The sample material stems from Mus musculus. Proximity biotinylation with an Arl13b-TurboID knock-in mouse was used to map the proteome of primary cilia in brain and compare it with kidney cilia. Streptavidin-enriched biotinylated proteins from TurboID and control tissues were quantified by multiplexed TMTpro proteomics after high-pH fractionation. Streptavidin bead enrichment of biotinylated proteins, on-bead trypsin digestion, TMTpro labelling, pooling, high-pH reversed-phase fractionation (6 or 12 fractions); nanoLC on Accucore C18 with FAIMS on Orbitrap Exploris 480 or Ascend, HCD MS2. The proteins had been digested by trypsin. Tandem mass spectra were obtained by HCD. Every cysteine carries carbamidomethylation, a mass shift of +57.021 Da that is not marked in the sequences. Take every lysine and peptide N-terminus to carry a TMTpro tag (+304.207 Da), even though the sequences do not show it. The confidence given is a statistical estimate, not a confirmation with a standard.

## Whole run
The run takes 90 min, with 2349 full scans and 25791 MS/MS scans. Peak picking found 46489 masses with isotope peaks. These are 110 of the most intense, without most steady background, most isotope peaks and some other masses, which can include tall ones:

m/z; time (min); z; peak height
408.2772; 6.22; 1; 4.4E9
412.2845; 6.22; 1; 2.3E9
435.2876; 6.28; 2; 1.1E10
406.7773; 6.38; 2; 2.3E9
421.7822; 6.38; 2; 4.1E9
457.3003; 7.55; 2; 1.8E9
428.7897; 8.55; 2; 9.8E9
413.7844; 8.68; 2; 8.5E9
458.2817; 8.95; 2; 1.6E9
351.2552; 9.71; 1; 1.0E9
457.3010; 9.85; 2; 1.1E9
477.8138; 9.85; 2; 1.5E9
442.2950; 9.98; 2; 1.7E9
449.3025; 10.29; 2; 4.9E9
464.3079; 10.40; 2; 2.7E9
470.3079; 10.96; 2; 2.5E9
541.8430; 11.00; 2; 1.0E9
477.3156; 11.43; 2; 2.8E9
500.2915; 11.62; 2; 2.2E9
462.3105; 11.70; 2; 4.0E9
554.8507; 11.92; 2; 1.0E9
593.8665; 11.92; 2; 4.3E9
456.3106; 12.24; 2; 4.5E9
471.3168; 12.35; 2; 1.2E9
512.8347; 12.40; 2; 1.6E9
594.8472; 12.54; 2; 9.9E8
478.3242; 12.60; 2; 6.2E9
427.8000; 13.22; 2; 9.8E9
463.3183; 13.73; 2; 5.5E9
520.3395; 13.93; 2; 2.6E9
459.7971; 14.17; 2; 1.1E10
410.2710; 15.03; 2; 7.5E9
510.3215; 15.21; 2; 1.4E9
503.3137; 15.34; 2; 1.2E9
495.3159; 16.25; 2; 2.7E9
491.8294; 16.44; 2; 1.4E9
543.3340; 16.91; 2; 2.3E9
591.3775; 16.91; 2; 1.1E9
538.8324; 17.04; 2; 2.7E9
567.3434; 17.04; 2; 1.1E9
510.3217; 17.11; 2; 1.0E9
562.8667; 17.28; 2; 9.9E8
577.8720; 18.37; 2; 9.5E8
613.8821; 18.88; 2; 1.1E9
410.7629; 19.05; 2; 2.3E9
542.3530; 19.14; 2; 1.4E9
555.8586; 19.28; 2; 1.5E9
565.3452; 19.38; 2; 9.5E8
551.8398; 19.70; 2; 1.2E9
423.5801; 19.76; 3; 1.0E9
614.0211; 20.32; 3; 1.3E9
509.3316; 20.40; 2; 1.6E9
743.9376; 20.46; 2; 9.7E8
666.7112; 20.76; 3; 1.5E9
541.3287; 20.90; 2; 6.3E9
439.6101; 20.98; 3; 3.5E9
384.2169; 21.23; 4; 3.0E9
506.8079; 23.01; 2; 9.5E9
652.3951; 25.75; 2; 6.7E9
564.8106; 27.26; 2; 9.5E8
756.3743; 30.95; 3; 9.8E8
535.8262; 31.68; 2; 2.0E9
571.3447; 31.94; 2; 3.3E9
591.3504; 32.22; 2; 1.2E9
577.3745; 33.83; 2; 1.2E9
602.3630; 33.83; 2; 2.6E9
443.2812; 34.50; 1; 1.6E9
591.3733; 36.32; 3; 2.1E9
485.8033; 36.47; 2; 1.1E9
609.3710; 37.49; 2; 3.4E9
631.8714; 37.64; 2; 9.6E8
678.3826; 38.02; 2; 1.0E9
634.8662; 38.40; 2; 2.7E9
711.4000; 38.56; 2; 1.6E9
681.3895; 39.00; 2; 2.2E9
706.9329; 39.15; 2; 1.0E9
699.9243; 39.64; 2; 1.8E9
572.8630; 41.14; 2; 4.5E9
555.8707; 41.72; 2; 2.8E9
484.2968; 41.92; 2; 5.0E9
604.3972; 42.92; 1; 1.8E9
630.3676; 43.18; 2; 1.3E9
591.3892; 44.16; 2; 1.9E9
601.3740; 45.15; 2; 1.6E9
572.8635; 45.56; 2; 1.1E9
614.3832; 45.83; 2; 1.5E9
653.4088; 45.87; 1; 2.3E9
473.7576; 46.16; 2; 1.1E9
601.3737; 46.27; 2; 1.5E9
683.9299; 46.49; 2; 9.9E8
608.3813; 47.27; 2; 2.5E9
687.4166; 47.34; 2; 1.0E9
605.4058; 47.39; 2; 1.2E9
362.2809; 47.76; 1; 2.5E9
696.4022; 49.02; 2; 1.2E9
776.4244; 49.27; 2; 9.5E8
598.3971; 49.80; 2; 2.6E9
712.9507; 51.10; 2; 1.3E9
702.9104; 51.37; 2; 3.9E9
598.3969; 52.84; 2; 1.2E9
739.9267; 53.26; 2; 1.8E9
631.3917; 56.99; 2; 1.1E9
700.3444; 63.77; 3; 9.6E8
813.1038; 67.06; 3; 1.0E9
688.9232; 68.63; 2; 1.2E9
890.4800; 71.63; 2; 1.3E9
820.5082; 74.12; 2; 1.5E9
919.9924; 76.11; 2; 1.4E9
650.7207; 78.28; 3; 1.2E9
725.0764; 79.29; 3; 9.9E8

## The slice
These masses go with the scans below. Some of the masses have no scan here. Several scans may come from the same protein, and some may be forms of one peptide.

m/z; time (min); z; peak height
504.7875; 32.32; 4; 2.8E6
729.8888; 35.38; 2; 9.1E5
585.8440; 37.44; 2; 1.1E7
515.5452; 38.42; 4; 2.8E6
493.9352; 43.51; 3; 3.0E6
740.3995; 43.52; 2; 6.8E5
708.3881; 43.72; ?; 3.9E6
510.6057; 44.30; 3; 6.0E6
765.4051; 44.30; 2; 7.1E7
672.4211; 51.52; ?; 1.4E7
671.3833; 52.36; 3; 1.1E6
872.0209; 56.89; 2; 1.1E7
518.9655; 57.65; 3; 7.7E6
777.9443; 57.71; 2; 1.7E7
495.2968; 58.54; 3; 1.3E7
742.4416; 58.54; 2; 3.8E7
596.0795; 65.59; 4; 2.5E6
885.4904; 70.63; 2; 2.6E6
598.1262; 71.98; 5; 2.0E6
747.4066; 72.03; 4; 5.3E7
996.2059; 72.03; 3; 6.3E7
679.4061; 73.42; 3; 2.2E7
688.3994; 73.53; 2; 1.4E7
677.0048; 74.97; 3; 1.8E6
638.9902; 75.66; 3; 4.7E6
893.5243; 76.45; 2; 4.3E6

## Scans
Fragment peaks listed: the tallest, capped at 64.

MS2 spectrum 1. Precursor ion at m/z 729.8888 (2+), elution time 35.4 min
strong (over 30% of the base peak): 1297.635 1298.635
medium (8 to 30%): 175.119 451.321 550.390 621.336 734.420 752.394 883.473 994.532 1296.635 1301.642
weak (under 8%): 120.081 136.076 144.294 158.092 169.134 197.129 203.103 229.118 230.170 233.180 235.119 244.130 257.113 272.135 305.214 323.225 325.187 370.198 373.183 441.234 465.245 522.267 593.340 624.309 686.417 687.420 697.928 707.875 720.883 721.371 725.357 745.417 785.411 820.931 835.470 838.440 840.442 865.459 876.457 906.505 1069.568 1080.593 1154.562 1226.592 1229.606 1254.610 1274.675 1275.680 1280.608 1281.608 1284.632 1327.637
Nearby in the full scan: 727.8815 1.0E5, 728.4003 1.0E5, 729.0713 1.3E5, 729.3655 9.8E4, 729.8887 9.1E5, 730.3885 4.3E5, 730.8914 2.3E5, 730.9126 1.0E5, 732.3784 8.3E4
Ranked matches:
#1 CGVITAYTNR 99%
Matched peaks: 136.076 = imm Y; 158.092 = y1-17; 175.119 = y1; 272.135 = y2-17; 305.214 = whole tag; 373.183 = y3-17; 465.245 = b1; 522.267 = b2; 593.340 = a3; 621.336 = b3; 624.309 = y5; 720.883 = parent-18(2+); 721.371 = parent-17(2+); 725.357 = y6; 734.420 = b4; 835.470 = b5; 838.440 = y7; 906.505 = b6; 994.532 = y9; 1069.568 = b7

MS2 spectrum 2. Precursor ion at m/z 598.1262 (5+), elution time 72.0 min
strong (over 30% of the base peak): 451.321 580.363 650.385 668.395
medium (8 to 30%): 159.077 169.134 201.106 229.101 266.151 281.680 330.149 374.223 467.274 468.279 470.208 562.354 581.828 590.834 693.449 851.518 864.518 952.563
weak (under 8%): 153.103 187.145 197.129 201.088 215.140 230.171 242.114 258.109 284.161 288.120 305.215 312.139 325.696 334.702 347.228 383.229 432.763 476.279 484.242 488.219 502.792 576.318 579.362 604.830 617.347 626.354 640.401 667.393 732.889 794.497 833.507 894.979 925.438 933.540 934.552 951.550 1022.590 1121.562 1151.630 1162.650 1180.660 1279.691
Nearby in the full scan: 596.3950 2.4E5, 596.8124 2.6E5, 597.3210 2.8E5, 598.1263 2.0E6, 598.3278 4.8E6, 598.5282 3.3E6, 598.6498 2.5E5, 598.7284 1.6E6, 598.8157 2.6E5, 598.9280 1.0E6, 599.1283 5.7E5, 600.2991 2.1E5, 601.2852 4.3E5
Ranked matches:
#1 YLSPVSAEGAQGGTIAPMTGTIEK 99%
Matched peaks: 159.077 = int(SA); 169.134 = int(PV-28); 187.145 = int(TI-28); 197.129 = int(PV); 201.088 = int(AE); 201.106 = int(PM-28); 215.140 = int(TI); 229.101 = int(PM); 258.109 = int(AEG); 266.151 = int(SPV-18); 281.680 = y2-18(2+); 284.161 = int(SPV); 288.120 = int(SAE); 305.215 = whole tag; 312.139 = int(PMT-18); 330.149 = int(PMT); 347.228 = y3(2+); 383.229 = int(TIAP); 451.321 = y1; 468.279 = b1; 484.242 = int(PVSAE); 488.219 = int(PMTGT); 562.354 = y2-18; 580.363 = y2; 581.828 = y8-18(2+); 590.834 = y8(2+); 617.347 = y9-18(2+); 626.354 = y9(2+); 640.401 = a3; 650.385 = b3-18; 668.395 = b3; 693.449 = y3; 794.497 = y4; 833.507 = y5-18; 851.518 = y5; 864.518 = b5; 933.540 = b6-18; 934.552 = y6-18; 951.550 = b6; 952.563 = y6; 1022.590 = b7; 1151.630 = b8; 1162.650 = y8-18; 1180.660 = y8; 1279.691 = b10

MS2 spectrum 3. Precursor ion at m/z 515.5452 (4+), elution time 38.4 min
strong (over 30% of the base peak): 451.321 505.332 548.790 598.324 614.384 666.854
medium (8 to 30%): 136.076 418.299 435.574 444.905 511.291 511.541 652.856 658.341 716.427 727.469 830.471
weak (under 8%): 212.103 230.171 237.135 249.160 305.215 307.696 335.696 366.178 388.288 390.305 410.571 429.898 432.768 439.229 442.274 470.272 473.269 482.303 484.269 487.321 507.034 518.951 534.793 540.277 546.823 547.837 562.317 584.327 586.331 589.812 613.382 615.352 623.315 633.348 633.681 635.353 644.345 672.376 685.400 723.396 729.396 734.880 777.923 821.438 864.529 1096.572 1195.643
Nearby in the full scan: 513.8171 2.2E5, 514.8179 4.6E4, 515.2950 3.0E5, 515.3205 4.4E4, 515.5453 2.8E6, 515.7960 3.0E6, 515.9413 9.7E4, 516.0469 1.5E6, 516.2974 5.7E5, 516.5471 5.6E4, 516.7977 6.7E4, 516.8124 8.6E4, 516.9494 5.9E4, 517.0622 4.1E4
Ranked matches:
#1 LSPNNHEVHIYK 99%
Matched peaks: 136.076 = imm Y; 212.103 = int(PN); 237.135 = int(VH); 305.215 = whole tag; 307.696 = y2(2+); 366.178 = int(HEV); 390.305 = a1; 410.571 = y7(3+); 418.299 = b1; 432.768 = y4(2+); 444.905 = b9(3+); 451.321 = y1; 482.303 = y5(2+); 484.269 = b6(2+); 487.321 = b2-18; 505.332 = b2; 511.291 = parent-17(4+); 511.541 = parent-17(4+)+i; 518.951 = y10(3+); 540.277 = b7-17(2+); 546.823 = y6(2+); 548.790 = b7(2+); 589.812 = b8-17(2+); 598.324 = b8(2+); 614.384 = y2; 615.352 = y7(2+); 658.341 = b9-17(2+); 666.854 = b9(2+); 672.376 = y8(2+); 716.427 = b4; 723.396 = b10(2+); 727.469 = y3; 729.396 = y9(2+); 777.923 = y10(2+); 821.438 = y11(2+); 830.471 = b5; 864.529 = y4; 1096.572 = b7; 1195.643 = b8

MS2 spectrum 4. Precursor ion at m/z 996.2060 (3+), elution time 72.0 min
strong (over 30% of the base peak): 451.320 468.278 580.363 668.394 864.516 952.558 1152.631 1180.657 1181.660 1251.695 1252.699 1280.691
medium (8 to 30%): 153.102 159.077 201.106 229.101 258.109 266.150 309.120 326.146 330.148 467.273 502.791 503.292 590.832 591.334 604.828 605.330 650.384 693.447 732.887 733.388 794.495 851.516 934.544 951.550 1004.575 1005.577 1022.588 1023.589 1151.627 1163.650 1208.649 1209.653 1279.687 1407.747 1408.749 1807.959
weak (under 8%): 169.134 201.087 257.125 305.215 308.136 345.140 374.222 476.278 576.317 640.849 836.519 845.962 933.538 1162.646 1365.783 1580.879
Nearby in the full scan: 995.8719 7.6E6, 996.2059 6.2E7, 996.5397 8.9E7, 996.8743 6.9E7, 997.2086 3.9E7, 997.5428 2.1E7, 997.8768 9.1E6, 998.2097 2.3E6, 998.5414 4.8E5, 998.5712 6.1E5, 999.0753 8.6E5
Same neutral mass as scan 2, at another charge and at about the same time. Recurring here: that scan's y1, y2, y3, y4, y5, y6, y8 and y8(2+).
Ranked matches:
#1 YLSPVSAEGAQGGTIAPMTGTIEK 99%
Matched peaks: 159.077 = int(SA); 201.087 = int(AE); 201.106 = int(PM-28); 229.101 = int(PM); 257.125 = int(GAQ); 258.109 = int(AEG); 305.215 = whole tag; 330.148 = int(PMT); 345.140 = int(SAEG); 451.320 = y1; 468.278 = b1; 580.363 = y2; 590.832 = y8(2+); 650.384 = b3-18; 668.394 = b3; 693.447 = y3; 794.495 = y4; 836.519 = a5; 845.962 = y14-17(2+); 851.516 = y5; 864.516 = b5; 933.538 = b6-18; 951.550 = b6; 952.558 = y6; 1004.575 = b7-18; 1005.577 = b7-18+i; 1022.588 = b7; 1023.589 = b7+i; 1151.627 = b8; 1152.631 = b8+i; 1162.646 = y8-18; 1163.650 = y8-18+i; 1180.657 = y8; 1181.660 = y8+i; 1208.649 = b9; 1209.653 = b9+i; 1251.695 = y9; 1252.699 = y9+i; 1279.687 = b10; 1280.691 = b10+i; 1407.747 = b11; 1408.749 = b11+i

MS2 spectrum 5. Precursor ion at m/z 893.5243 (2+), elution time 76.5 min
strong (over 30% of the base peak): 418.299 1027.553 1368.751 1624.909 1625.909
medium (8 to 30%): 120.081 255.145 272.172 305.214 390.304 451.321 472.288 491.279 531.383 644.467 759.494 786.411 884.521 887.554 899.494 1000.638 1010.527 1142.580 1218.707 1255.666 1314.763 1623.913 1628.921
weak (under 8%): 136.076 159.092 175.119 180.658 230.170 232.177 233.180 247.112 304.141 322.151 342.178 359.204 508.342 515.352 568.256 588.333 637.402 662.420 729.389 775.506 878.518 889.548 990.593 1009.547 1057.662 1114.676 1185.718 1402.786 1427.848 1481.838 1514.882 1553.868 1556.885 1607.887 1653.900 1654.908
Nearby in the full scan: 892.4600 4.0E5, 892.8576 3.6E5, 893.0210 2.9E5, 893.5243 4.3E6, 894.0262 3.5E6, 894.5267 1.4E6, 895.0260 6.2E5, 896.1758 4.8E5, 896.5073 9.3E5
Ranked matches:
#1 LLLDQLGGAELSPR 99%
Matched peaks: 175.119 = y1; 255.145 = y2-17; 272.172 = y2; 305.214 = whole tag; 342.178 = y3-17; 359.204 = y3; 390.304 = a1; 418.299 = b1; 472.288 = y4; 531.383 = b2; 644.467 = b3; 729.389 = y7; 759.494 = b4; 786.411 = y8; 884.521 = parent-18(2+); 887.554 = b5; 899.494 = y9; 1000.638 = b6; 1009.547 = y10-18; 1010.527 = y10-17; 1027.553 = y10; 1057.662 = b7; 1114.676 = b8; 1142.580 = y11; 1185.718 = b9; 1255.666 = y12; 1314.763 = b10; 1368.751 = y13; 1427.848 = b11; 1514.882 = b12

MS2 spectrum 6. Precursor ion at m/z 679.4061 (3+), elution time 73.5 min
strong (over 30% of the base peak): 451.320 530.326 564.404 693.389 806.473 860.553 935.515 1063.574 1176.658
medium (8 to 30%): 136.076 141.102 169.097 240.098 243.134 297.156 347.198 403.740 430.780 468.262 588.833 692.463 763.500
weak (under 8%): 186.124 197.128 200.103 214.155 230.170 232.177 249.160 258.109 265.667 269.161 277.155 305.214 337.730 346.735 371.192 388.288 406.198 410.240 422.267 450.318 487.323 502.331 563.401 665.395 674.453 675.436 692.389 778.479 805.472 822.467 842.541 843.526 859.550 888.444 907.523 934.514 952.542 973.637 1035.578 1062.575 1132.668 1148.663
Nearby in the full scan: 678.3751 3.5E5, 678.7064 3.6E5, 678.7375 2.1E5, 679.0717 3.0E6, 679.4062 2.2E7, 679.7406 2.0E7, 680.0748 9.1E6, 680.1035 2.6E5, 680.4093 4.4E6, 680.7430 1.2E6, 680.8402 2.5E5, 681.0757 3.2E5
Ranked matches:
#1 PQYLEQLPAQLK 99%
Matched peaks: 136.076 = imm Y; 141.102 = int(PA-28); 169.097 = int(PA); 200.103 = int(AQ); 240.098 = int(EQ-18); 243.134 = int(LE); 249.160 = int(YL-28); 258.109 = int(EQ); 277.155 = int(YL); 297.156 = int(PAQ); 305.214 = whole tag; 346.735 = y3(2+); 371.192 = int(LEQ); 406.198 = int(YLE); 410.240 = int(QLPA); 422.267 = y5-17(2+); 430.780 = y5(2+); 451.320 = y1; 487.323 = y6(2+); 502.331 = a2; 530.326 = b2; 564.404 = y2; 665.395 = a3; 674.453 = y3-18; 675.436 = y3-17; 692.463 = y3; 693.389 = b3; 763.500 = y4; 778.479 = a4; 806.473 = b4; 843.526 = y5-17; 860.553 = y5; 907.523 = a5; 935.515 = b5; 973.637 = y6; 1035.578 = a6; 1063.574 = b6; 1148.663 = a7; 1176.658 = b7

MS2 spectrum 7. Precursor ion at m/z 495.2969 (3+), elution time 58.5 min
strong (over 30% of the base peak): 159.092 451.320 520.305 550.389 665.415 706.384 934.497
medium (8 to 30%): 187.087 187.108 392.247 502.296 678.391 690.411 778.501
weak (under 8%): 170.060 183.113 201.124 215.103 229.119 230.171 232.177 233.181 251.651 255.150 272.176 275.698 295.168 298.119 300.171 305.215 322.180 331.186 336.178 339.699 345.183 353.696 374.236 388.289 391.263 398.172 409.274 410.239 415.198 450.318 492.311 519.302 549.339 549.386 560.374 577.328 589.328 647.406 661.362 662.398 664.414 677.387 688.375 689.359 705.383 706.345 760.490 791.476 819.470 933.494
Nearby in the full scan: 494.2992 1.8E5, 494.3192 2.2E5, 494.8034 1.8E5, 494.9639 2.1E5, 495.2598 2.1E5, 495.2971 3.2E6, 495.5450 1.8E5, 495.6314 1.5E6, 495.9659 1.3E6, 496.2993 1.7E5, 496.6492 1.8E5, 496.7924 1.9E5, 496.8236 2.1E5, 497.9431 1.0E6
Ranked matches:
#1 SQWLDVK 99%
Matched peaks: 159.092 = imm W; 187.108 = int(DV-28); 201.124 = int(LD-28); 215.103 = int(DV); 229.119 = int(LD); 272.176 = int(WL-28); 275.698 = y2(2+); 300.171 = int(WL); 305.215 = whole tag; 392.247 = b1; 415.198 = int(WLD); 451.320 = y1; 492.311 = a2; 502.296 = b2-18; 520.305 = b2; 550.389 = y2; 647.406 = y3-18; 665.415 = y3; 678.391 = a3; 688.375 = b3-18; 689.359 = b3-17; 706.384 = b3; 760.490 = y4-18; 778.501 = y4; 791.476 = a4; 819.470 = b4; 934.497 = b5

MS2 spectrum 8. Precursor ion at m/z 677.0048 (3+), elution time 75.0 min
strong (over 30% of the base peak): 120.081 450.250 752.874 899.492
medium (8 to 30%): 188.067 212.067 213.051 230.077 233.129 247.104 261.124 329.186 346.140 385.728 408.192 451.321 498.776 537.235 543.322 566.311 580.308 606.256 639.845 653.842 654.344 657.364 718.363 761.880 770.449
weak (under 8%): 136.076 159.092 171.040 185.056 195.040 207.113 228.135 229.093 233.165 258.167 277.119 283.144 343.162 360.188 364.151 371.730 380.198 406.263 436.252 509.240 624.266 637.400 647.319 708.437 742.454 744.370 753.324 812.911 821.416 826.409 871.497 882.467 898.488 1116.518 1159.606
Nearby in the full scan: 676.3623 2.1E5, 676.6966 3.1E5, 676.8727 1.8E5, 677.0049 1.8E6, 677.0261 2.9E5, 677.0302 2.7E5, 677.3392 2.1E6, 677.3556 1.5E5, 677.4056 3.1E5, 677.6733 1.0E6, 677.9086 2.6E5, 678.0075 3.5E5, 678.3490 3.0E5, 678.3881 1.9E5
Ranked matches:
#1 THNLEPYFESFINN 99%
Matched peaks: 120.081 = imm F; 136.076 = imm Y; 228.135 = int(NL); 229.093 = y2-18; 230.077 = y2-17; 233.129 = int(PY-28); 247.104 = y2; 261.124 = int(PY); 277.119 = int(FE); 329.186 = b3(2+); 343.162 = y3-17; 346.140 = int(FES-18); 360.188 = y3; 364.151 = int(FES); 385.728 = b4(2+); 406.263 = b1; 408.192 = int(PYF); 450.250 = b5(2+); 498.776 = b6(2+); 537.235 = int(EPYF); 543.322 = b2; 580.308 = b7(2+); 624.266 = int(PYFES); 653.842 = b8(2+); 654.344 = b8(2+)+i; 657.364 = b3; 718.363 = b9(2+); 742.454 = a4; 752.874 = b10-18(2+); 761.880 = b10(2+); 770.449 = b4; 826.409 = b11-18(2+); 871.497 = a5; 882.467 = b5-17; 899.492 = b5; 1159.606 = b7

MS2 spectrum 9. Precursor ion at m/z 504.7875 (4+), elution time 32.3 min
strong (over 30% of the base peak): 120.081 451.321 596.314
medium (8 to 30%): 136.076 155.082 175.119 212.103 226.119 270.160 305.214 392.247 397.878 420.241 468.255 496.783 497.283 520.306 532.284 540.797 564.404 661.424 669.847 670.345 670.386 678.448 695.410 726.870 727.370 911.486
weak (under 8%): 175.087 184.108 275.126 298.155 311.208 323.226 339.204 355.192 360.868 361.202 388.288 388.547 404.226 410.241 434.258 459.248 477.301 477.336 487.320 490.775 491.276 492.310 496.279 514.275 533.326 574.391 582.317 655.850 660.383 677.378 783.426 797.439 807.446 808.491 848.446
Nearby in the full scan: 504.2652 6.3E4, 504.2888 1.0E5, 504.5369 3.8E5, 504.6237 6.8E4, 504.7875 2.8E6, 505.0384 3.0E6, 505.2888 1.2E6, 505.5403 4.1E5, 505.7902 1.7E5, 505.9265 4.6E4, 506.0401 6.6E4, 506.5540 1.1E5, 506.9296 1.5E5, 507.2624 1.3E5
Ranked matches:
#1 VEHHQQQFNIK 99%
Matched peaks: 120.081 = imm F; 275.126 = int(HH); 305.214 = whole tag; 355.192 = b6(3+); 397.878 = b7(3+); 404.226 = b4(2+); 451.321 = y1; 459.248 = b5-18(2+); 468.255 = b5(2+); 532.284 = b6(2+); 533.326 = b2; 564.404 = y2; 596.314 = b7(2+); 661.424 = y3-17; 669.847 = b8(2+); 670.386 = b3; 678.448 = y3; 726.870 = b9(2+); 727.370 = b9(2+)+i; 807.446 = b4; 808.491 = y4-17

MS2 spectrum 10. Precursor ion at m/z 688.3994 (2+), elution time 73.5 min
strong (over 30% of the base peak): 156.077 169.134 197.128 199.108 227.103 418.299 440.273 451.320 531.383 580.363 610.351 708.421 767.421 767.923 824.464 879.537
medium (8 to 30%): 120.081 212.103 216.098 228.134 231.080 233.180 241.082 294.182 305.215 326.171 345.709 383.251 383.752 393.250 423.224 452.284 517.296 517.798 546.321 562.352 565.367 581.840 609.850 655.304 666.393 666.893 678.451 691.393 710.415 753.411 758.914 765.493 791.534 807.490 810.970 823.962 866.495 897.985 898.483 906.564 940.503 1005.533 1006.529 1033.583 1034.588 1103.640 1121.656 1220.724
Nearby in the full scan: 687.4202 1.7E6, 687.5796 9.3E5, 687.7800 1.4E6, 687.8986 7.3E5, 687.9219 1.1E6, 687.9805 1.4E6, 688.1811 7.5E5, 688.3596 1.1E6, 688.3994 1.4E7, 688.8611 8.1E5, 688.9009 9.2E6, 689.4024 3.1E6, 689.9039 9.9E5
Ranked matches:
#1 FILLDNTVH 85%
Matched peaks: 120.081 = imm F; 156.077 = y1; 305.215 = whole tag; 452.284 = b1; 565.367 = b2; 678.451 = b3; 791.534 = b4; 906.564 = b5; 1103.640 = b7-18; 1121.656 = b7; 1220.724 = b8

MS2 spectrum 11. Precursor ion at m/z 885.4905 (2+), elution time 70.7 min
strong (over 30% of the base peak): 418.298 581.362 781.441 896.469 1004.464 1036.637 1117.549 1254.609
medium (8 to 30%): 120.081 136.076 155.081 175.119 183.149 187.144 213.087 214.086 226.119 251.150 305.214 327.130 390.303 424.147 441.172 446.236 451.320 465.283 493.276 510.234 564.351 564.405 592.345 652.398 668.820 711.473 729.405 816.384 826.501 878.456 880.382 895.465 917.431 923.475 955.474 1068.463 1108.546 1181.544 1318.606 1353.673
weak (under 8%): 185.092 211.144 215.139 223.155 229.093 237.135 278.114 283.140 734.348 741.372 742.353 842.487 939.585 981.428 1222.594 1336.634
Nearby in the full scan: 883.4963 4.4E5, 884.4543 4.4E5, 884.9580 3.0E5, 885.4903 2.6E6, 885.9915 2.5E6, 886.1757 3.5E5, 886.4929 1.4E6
Ranked matches: unassigned

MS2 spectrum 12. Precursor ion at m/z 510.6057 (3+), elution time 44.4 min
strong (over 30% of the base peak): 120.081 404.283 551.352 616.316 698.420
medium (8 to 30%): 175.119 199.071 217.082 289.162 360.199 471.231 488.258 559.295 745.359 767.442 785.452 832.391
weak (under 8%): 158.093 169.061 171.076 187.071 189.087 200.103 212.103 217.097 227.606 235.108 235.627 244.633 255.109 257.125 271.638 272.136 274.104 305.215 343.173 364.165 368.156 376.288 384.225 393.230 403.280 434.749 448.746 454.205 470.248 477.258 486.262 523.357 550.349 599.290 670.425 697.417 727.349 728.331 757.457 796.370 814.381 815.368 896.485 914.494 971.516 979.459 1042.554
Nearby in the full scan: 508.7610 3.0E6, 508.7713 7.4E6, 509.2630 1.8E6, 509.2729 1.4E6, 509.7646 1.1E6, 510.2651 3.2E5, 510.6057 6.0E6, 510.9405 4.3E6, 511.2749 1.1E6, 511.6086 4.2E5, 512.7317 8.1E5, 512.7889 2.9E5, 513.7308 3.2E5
Ranked matches:
#1 VFFSEGAQANR 99%
Matched peaks: 120.081 = imm F; 158.093 = y1-17; 169.061 = int(EG-18); 175.119 = y1; 187.071 = int(EG); 189.087 = int(SE-28); 199.071 = int(SE-18); 200.103 = int(AQ); 217.082 = int(SE); 217.097 = int(FS-18); 235.108 = int(FS); 244.633 = y4(2+); 257.125 = int(GAQ); 271.638 = y5-17(2+); 272.136 = y2-17; 274.104 = int(SEG); 289.162 = y2; 305.215 = whole tag; 343.173 = y3-17; 360.199 = y3; 376.288 = a1; 404.283 = b1; 470.248 = y4-18; 471.231 = y4-17; 488.258 = y4; 523.357 = a2; 551.352 = b2; 559.295 = y5; 599.290 = y6-17; 616.316 = y6; 670.425 = a3; 698.420 = b3; 727.349 = y7-18; 728.331 = y7-17; 745.359 = y7; 757.457 = a4; 767.442 = b4-18; 785.452 = b4; 814.381 = y8-18; 815.368 = y8-17; 832.391 = y8; 896.485 = b5-18; 914.494 = b5; 971.516 = b6; 979.459 = y9; 1042.554 = b7

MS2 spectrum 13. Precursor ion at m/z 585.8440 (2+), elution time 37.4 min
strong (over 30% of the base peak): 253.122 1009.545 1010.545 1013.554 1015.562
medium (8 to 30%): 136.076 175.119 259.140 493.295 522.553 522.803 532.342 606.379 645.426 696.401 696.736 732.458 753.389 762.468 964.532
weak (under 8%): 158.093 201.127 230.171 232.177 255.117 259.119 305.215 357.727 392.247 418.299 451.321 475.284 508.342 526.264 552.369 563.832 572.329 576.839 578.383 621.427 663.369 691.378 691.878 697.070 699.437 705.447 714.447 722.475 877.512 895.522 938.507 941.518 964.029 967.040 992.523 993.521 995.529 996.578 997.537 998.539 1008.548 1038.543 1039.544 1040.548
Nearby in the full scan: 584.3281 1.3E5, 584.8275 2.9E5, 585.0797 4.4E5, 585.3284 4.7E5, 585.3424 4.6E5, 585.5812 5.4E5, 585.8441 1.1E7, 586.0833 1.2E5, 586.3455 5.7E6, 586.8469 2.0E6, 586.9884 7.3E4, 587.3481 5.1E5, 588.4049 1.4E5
Ranked matches:
#1 LNISYTR 99%
Matched peaks: 136.076 = imm Y; 158.093 = y1-17; 175.119 = y1; 259.140 = y2-17; 305.215 = whole tag; 418.299 = b1; 526.264 = y4; 532.342 = b2; 576.839 = parent-18(2+); 645.426 = b3; 714.447 = b4-18; 732.458 = b4; 753.389 = y6; 877.512 = b5-18; 895.522 = b5; 996.578 = b6

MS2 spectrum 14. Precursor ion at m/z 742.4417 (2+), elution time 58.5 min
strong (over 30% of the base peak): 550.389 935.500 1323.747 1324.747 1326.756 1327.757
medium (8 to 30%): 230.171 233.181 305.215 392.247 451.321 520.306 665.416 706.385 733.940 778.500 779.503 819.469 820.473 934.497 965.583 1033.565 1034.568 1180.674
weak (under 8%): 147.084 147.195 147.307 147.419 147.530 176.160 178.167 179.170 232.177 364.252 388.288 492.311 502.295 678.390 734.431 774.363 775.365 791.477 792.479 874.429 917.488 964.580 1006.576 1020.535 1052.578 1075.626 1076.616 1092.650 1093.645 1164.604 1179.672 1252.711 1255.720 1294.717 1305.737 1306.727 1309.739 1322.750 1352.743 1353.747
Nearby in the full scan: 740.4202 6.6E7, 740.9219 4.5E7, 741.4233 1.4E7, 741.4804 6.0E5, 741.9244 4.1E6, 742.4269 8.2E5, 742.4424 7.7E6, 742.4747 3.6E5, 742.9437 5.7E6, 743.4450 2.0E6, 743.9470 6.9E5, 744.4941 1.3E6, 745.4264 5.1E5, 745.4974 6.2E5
Same neutral mass as scan 7, in a different charge state and at about the same time. The peaks in common include scan 7's b2, b3, b4, b5, y1, y2, y3 and y4.
Ranked matches:
#1 SQWLDVK 99%
Matched peaks: 305.215 = whole tag; 364.252 = a1; 392.247 = b1; 451.321 = y1; 492.311 = a2; 502.295 = b2-18; 520.306 = b2; 550.389 = y2; 665.416 = y3; 678.390 = a3; 706.385 = b3; 778.500 = y4; 791.477 = a4; 819.469 = b4; 934.497 = b5; 964.580 = y5; 1033.565 = b6

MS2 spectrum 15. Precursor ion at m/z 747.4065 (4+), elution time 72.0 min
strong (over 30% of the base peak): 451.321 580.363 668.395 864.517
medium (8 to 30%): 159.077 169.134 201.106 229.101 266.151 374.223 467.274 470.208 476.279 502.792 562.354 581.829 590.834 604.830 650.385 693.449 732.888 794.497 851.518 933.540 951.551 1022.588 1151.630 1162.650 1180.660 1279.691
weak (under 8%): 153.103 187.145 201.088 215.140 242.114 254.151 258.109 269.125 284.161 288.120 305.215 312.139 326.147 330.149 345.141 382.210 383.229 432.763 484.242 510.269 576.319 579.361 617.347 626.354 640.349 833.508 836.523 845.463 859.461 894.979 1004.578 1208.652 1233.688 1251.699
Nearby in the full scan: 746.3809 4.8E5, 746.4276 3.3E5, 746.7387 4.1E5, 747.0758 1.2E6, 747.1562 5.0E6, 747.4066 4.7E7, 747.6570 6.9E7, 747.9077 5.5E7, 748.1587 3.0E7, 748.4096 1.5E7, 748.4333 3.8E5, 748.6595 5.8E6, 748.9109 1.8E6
The same neutral mass as scan 4, in a different charge state and at about the same time. Recurring here: scan 4's y1, y2, y3, y4, y5, y8, y8(2+) and y9.
Ranked matches:
#1 YLSPVSAEGAQGGTIAPMTGTIEK 99%
Matched peaks: 159.077 = int(SA); 187.145 = int(TI-28); 201.088 = int(AE); 201.106 = int(PM-28); 215.140 = int(TI); 229.101 = int(PM); 258.109 = int(AEG); 266.151 = int(SPV-18); 284.161 = int(SPV); 288.120 = int(SAE); 305.215 = whole tag; 312.139 = int(PMT-18); 330.149 = int(PMT); 345.141 = int(SAEG); 383.229 = int(TIAP); 451.321 = y1; 484.242 = int(PVSAE); 562.354 = y2-18; 580.363 = y2; 581.829 = y8-18(2+); 590.834 = y8(2+); 617.347 = y9-18(2+); 626.354 = y9(2+); 650.385 = b3-18; 668.395 = b3; 693.449 = y3; 794.497 = y4; 833.508 = y5-18; 836.523 = a5; 845.463 = y14-18(2+); 851.518 = y5; 864.517 = b5; 933.540 = b6-18; 951.551 = b6; 1004.578 = b7-18; 1022.588 = b7; 1151.630 = b8; 1162.650 = y8-18; 1180.660 = y8; 1208.652 = b9; 1233.688 = y9-18; 1251.699 = y9; 1279.691 = b10

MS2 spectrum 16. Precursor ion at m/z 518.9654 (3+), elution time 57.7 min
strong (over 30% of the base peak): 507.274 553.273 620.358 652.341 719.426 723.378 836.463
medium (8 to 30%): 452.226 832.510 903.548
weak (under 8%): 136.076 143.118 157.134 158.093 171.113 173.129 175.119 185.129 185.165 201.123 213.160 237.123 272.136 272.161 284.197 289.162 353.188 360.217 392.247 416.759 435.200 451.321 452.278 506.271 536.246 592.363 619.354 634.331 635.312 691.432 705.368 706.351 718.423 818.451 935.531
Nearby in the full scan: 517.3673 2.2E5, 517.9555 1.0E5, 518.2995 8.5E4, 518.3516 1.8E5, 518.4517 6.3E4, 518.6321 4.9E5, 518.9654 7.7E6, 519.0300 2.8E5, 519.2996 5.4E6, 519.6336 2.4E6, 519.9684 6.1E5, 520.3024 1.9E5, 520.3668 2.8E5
Ranked matches:
#1 SDIVIAVTYNR 99%
Matched peaks: 136.076 = imm Y; 143.118 = int(AV-28); 157.134 = int(IA-28); 158.093 = y1-17; 171.113 = int(AV); 173.129 = int(VT-28); 175.119 = y1; 185.129 = int(IA); 185.165 = int(IV-28); 201.123 = int(VT); 213.160 = int(IV); 272.136 = y2-17; 272.161 = int(AVT); 284.197 = int(VIA); 289.162 = y2; 353.188 = y6-18(2+); 392.247 = b1; 435.200 = y3-17; 452.226 = y3; 507.274 = b2; 536.246 = y4-17; 553.273 = y4; 592.363 = a3; 620.358 = b3; 634.331 = y5-18; 635.312 = y5-17; 652.341 = y5; 691.432 = a4; 705.368 = y6-18; 706.351 = y6-17; 719.426 = b4; 723.378 = y6; 818.451 = y7-18; 832.510 = b5; 836.463 = y7; 903.548 = b6; 935.531 = y8

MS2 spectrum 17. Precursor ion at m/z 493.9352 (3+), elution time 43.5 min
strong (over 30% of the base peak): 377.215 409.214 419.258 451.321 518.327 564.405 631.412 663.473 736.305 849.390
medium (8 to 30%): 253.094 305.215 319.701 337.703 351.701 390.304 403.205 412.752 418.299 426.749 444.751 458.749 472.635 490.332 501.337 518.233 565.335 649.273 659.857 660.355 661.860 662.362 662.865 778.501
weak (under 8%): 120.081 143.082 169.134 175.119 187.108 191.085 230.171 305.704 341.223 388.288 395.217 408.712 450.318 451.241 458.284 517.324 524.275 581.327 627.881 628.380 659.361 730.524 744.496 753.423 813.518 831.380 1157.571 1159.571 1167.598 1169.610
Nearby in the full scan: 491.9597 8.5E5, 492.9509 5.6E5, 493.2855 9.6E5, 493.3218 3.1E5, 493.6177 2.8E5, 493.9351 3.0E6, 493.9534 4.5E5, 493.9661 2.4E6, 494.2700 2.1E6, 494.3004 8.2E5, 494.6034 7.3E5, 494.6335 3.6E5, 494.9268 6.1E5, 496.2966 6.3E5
Ranked matches:
#1 NVILSMDNNR 99%
Matched peaks: 175.119 = y1; 305.215 = whole tag; 403.205 = y3; 419.258 = b1; 490.332 = a2; 518.233 = y4; 518.327 = b2; 631.412 = b3; 649.273 = y5; 736.305 = y6; 744.496 = b4; 813.518 = b5-18; 831.380 = y7-18; 849.390 = y7

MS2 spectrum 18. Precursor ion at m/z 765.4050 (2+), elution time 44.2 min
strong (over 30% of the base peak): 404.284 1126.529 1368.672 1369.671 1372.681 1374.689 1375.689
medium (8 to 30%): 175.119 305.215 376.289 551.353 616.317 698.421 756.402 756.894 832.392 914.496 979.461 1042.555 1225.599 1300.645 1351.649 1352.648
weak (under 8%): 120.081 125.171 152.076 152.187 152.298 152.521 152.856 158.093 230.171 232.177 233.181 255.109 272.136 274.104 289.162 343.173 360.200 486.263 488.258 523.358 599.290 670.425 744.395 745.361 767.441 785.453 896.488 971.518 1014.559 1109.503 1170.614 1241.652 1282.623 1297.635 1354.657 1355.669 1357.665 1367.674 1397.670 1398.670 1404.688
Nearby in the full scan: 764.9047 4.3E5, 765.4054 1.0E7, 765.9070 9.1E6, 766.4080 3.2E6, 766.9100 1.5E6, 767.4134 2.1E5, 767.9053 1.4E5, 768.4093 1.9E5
The same neutral mass as scan 12, in a different charge state and at about the same time. The peaks in common include that scan's y1, y2, y3, y4, y6, y7, y8 and y9.
Ranked matches:
#1 VFFSEGAQANR 99%
Matched peaks: 120.081 = imm F; 158.093 = y1-17; 175.119 = y1; 272.136 = y2-17; 274.104 = int(SEG); 289.162 = y2; 305.215 = whole tag; 343.173 = y3-17; 360.200 = y3; 376.289 = a1; 404.284 = b1; 488.258 = y4; 523.358 = a2; 551.353 = b2; 599.290 = y6-17; 616.317 = y6; 670.425 = a3; 698.421 = b3; 745.361 = y7; 756.402 = parent-18(2+); 756.894 = parent-17(2+); 767.441 = b4-18; 785.453 = b4; 832.392 = y8; 896.488 = b5-18; 914.496 = b5; 971.518 = b6; 979.461 = y9; 1014.559 = a7; 1042.555 = b7; 1109.503 = y10-17; 1126.529 = y10; 1170.614 = b8; 1241.652 = b9

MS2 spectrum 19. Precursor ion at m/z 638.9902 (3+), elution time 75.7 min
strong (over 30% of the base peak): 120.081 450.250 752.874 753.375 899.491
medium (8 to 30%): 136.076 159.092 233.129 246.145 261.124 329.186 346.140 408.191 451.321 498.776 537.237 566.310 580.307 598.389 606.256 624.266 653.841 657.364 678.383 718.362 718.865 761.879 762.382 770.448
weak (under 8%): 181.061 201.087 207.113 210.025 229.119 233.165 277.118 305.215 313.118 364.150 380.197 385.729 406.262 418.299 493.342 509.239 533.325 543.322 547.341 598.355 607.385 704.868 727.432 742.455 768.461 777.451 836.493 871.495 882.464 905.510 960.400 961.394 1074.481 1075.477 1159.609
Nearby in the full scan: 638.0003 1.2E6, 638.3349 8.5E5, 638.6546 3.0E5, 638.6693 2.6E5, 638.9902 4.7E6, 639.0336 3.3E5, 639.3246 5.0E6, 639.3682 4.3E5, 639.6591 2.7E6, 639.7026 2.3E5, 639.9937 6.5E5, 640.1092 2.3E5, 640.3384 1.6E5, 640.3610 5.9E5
Compared with scan 8, the neutral mass is about 114.04 Da lighter. Shared peaks include that scan's b5, b5(2+), b6(2+), b7, b7(2+), b8(2+), b9(2+) and b10(2+). Moved by the same mass: that scan's y3 to 246.145 (y2 here).
Ranked matches:
#1 THNLEPYFESFIN 99%
Matched peaks: 120.081 = imm F; 136.076 = imm Y; 229.119 = y2-17; 233.129 = int(PY-28); 246.145 = y2; 261.124 = int(PY); 277.118 = int(FE); 305.215 = whole tag; 329.186 = b3(2+); 346.140 = int(FES-18); 364.150 = int(FES); 385.729 = b4(2+); 406.262 = b1; 408.191 = int(PYF); 450.250 = b5(2+); 498.776 = b6(2+); 537.237 = int(EPYF); 543.322 = b2; 580.307 = b7(2+); 624.266 = int(PYFES); 653.841 = b8(2+); 657.364 = b3; 718.362 = b9(2+); 718.865 = b9(2+)+i; 742.455 = a4; 752.874 = b10-18(2+); 753.375 = b10-18(2+)+i; 761.879 = b10(2+); 762.382 = b10(2+)+i; 770.448 = b4; 871.495 = a5; 882.464 = b5-17; 899.491 = b5; 1159.609 = b7

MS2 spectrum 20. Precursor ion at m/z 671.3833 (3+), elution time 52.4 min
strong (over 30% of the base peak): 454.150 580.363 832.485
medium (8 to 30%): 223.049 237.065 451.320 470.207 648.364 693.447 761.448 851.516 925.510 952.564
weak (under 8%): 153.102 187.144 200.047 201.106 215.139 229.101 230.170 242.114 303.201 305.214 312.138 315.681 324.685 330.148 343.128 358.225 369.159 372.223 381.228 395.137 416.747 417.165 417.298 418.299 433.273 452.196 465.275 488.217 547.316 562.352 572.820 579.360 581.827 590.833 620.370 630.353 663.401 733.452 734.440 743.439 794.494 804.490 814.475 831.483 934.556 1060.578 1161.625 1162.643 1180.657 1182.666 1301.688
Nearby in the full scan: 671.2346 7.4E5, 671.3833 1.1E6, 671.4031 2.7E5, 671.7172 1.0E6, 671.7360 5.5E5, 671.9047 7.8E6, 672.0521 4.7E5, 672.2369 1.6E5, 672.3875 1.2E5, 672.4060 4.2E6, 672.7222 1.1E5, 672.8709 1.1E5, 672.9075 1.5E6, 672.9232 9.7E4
Compared with scan 2, this peptide measures about 974.47 Da lighter. The peaks in common include scan 2's y1, y2, y3, y4, y5, y6, y8 and y8(2+).
Ranked matches:
#1 QGGTIAPMTGTIEK 99%
Matched peaks: 187.144 = int(TI-28); 201.106 = int(PM-28); 215.139 = int(TI); 229.101 = int(PM); 305.214 = whole tag; 312.138 = int(PMT-18); 330.148 = int(PMT); 433.273 = b1; 451.320 = y1; 488.217 = int(PMTGT); 547.316 = b3; 562.352 = y2-18; 580.363 = y2; 581.827 = y8-18(2+); 590.833 = y8(2+); 620.370 = a4; 630.353 = b4-18; 648.364 = b4; 693.447 = y3; 733.452 = a5; 743.439 = b5-18; 761.448 = b5; 794.494 = y4; 804.490 = a6; 814.475 = b6-18; 832.485 = b6; 851.516 = y5; 934.556 = y6-18; 952.564 = y6; 1060.578 = b8; 1161.625 = b9; 1162.643 = y8-18; 1180.657 = y8; 1301.688 = b11-18

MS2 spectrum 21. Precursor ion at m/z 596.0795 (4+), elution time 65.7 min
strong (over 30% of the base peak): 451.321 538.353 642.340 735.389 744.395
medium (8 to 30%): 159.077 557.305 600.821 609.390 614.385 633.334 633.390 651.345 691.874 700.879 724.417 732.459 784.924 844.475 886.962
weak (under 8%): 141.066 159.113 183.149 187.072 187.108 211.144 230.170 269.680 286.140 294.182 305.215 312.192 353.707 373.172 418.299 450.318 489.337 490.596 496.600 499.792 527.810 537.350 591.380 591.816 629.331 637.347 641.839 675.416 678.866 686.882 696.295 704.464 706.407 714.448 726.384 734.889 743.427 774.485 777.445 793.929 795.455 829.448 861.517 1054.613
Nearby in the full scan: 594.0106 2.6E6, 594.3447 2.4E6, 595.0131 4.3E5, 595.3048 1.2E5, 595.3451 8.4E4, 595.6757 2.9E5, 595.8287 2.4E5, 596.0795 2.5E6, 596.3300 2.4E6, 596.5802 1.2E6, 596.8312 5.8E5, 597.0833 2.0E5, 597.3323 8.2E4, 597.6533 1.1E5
Ranked matches:
#1 LAWVSHDSTVSVADASK 99%
Matched peaks: 141.066 = int(AS-18); 159.077 = int(AS); 159.113 = int(VS-28); 187.072 = int(AD); 187.108 = int(VS); 269.680 = y2(2+); 286.140 = int(VAD); 305.215 = whole tag; 353.707 = y4-18(2+); 373.172 = int(SVAD); 418.299 = b1; 451.321 = y1; 489.337 = b2; 499.792 = b6(2+); 538.353 = y2; 557.305 = b7(2+); 591.380 = y3-18; 600.821 = b8(2+); 609.390 = y3; 642.340 = b9-18(2+); 651.345 = b9(2+); 675.416 = b3; 691.874 = b10-18(2+); 700.879 = b10(2+); 706.407 = y4-18; 724.417 = y4; 735.389 = b11-18(2+); 744.395 = b11(2+); 774.485 = b4; 777.445 = y5-18; 784.924 = b12-18(2+); 793.929 = b12(2+); 795.455 = y5; 829.448 = b13(2+); 861.517 = b5; 886.962 = b14(2+)

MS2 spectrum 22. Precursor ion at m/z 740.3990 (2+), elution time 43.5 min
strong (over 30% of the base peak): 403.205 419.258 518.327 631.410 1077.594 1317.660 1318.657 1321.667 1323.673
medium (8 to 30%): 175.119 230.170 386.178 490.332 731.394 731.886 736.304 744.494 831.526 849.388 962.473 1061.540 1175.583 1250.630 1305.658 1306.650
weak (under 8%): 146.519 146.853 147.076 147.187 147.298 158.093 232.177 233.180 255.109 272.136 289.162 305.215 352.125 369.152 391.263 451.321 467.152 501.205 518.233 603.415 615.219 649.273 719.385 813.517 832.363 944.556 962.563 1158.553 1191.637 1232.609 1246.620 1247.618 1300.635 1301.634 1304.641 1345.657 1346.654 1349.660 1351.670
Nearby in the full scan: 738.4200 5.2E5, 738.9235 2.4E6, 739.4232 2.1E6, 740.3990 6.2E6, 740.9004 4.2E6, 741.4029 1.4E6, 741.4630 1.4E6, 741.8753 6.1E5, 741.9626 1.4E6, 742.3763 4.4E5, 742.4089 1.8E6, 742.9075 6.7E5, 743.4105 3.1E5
The same neutral mass as scan 17, in a different charge state and at about the same time. Shared peaks include scan 17's b3, b4, y1, y3, y4, y5, y6 and y7.
Ranked matches:
#1 NVILSMDNNR 99%
Matched peaks: 158.093 = y1-17; 175.119 = y1; 272.136 = y2-17; 289.162 = y2; 305.215 = whole tag; 386.178 = y3-17; 391.263 = a1; 403.205 = y3; 419.258 = b1; 490.332 = a2; 501.205 = y4-17; 518.233 = y4; 518.327 = b2; 603.415 = a3; 631.410 = b3; 649.273 = y5; 731.394 = parent-18(2+); 731.886 = parent-17(2+); 736.304 = y6; 744.494 = b4; 813.517 = b5-18; 831.526 = b5; 832.363 = y7-17; 849.388 = y7; 944.556 = b6-18; 962.473 = y8; 962.563 = b6; 1061.540 = y9; 1077.594 = b7; 1191.637 = b8

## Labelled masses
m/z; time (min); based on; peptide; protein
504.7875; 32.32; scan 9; VEHHQQQFNIK; Lyst
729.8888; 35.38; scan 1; CGVITAYTNR; Lyst
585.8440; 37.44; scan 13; LNISYTR; Mccc1
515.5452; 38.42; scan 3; LSPNNHEVHIYK; Arpc1a
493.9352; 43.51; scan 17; NVILSMDNNR; KRT1 of Homo sapiens (or a close relative), a contaminant
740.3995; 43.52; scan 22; NVILSMDNNR; KRT1 of Homo sapiens (or a close relative), a contaminant
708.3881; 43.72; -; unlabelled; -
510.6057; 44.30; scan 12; VFFSEGAQANR; Mccc1
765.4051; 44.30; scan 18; VFFSEGAQANR; Mccc1
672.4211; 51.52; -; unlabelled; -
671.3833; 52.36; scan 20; QGGTIAPMTGTIEK; Mccc1
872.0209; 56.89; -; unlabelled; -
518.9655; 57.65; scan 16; SDIVIAVTYNR; Mccc1
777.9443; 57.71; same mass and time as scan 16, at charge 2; SDIVIAVTYNR; Mccc1
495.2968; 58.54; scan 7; SQWLDVK; Gstm5
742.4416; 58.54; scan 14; SQWLDVK; Gstm5
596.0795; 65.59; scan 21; LAWVSHDSTVSVADASK; Arpc1a
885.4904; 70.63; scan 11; unlabelled; -
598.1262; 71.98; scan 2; YLSPVSAEGAQGGTIAPMTGTIEK; Mccc1
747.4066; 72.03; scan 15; YLSPVSAEGAQGGTIAPMTGTIEK; Mccc1
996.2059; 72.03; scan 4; YLSPVSAEGAQGGTIAPMTGTIEK; Mccc1
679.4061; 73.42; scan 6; PQYLEQLPAQLK; Gstm5
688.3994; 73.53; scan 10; FILLDNTVH; Mccc1
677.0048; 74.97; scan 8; THNLEPYFESFINN; KRT1 of Homo sapiens (or a close relative), a contaminant
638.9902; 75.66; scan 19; THNLEPYFESFIN; KRT1 of Homo sapiens (or a close relative), a contaminant
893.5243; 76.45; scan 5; LLLDQLGGAELSPR; a variant or close relative of Lyst

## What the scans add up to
- Scans 1, 5 and 9: 3 peptides of Lysosomal-trafficking regulator (Lyst, P97412) or of its close relatives.
- Scans 2, 4, 10, 12, 13, 15, 16, 18 and 20: 6 peptides of Methylcrotonoyl-CoA carboxylase subunit alpha, mitochondrial (Mccc1, Q99MR8). These scans cover residues 541-547, 556-566, 607-615, 632-655 and 693-703 of its 717 residues.
- Scans 3 and 21: 2 peptides of Actin-related protein 2/3 complex subunit 1A (Arpc1a, Q9R0Q6). These scans cover residues 25-36 and 219-235 of its 370 residues.
- Scans 6, 7 and 14: 2 peptides of Glutathione S-transferase Mu 5 (Gstm5, P48774). These scans cover residues 47-53 and 128-139 of its 224 residues.
- Scans 8, 17, 19 and 22: 3 peptides of Keratin, type II cytoskeletal 1 (KRT1, P04264, Homo sapiens), a common contaminant. These scans cover residues 224-237 and 334-343 of its 644 residues. 1 of the peptides could also come from a close relative.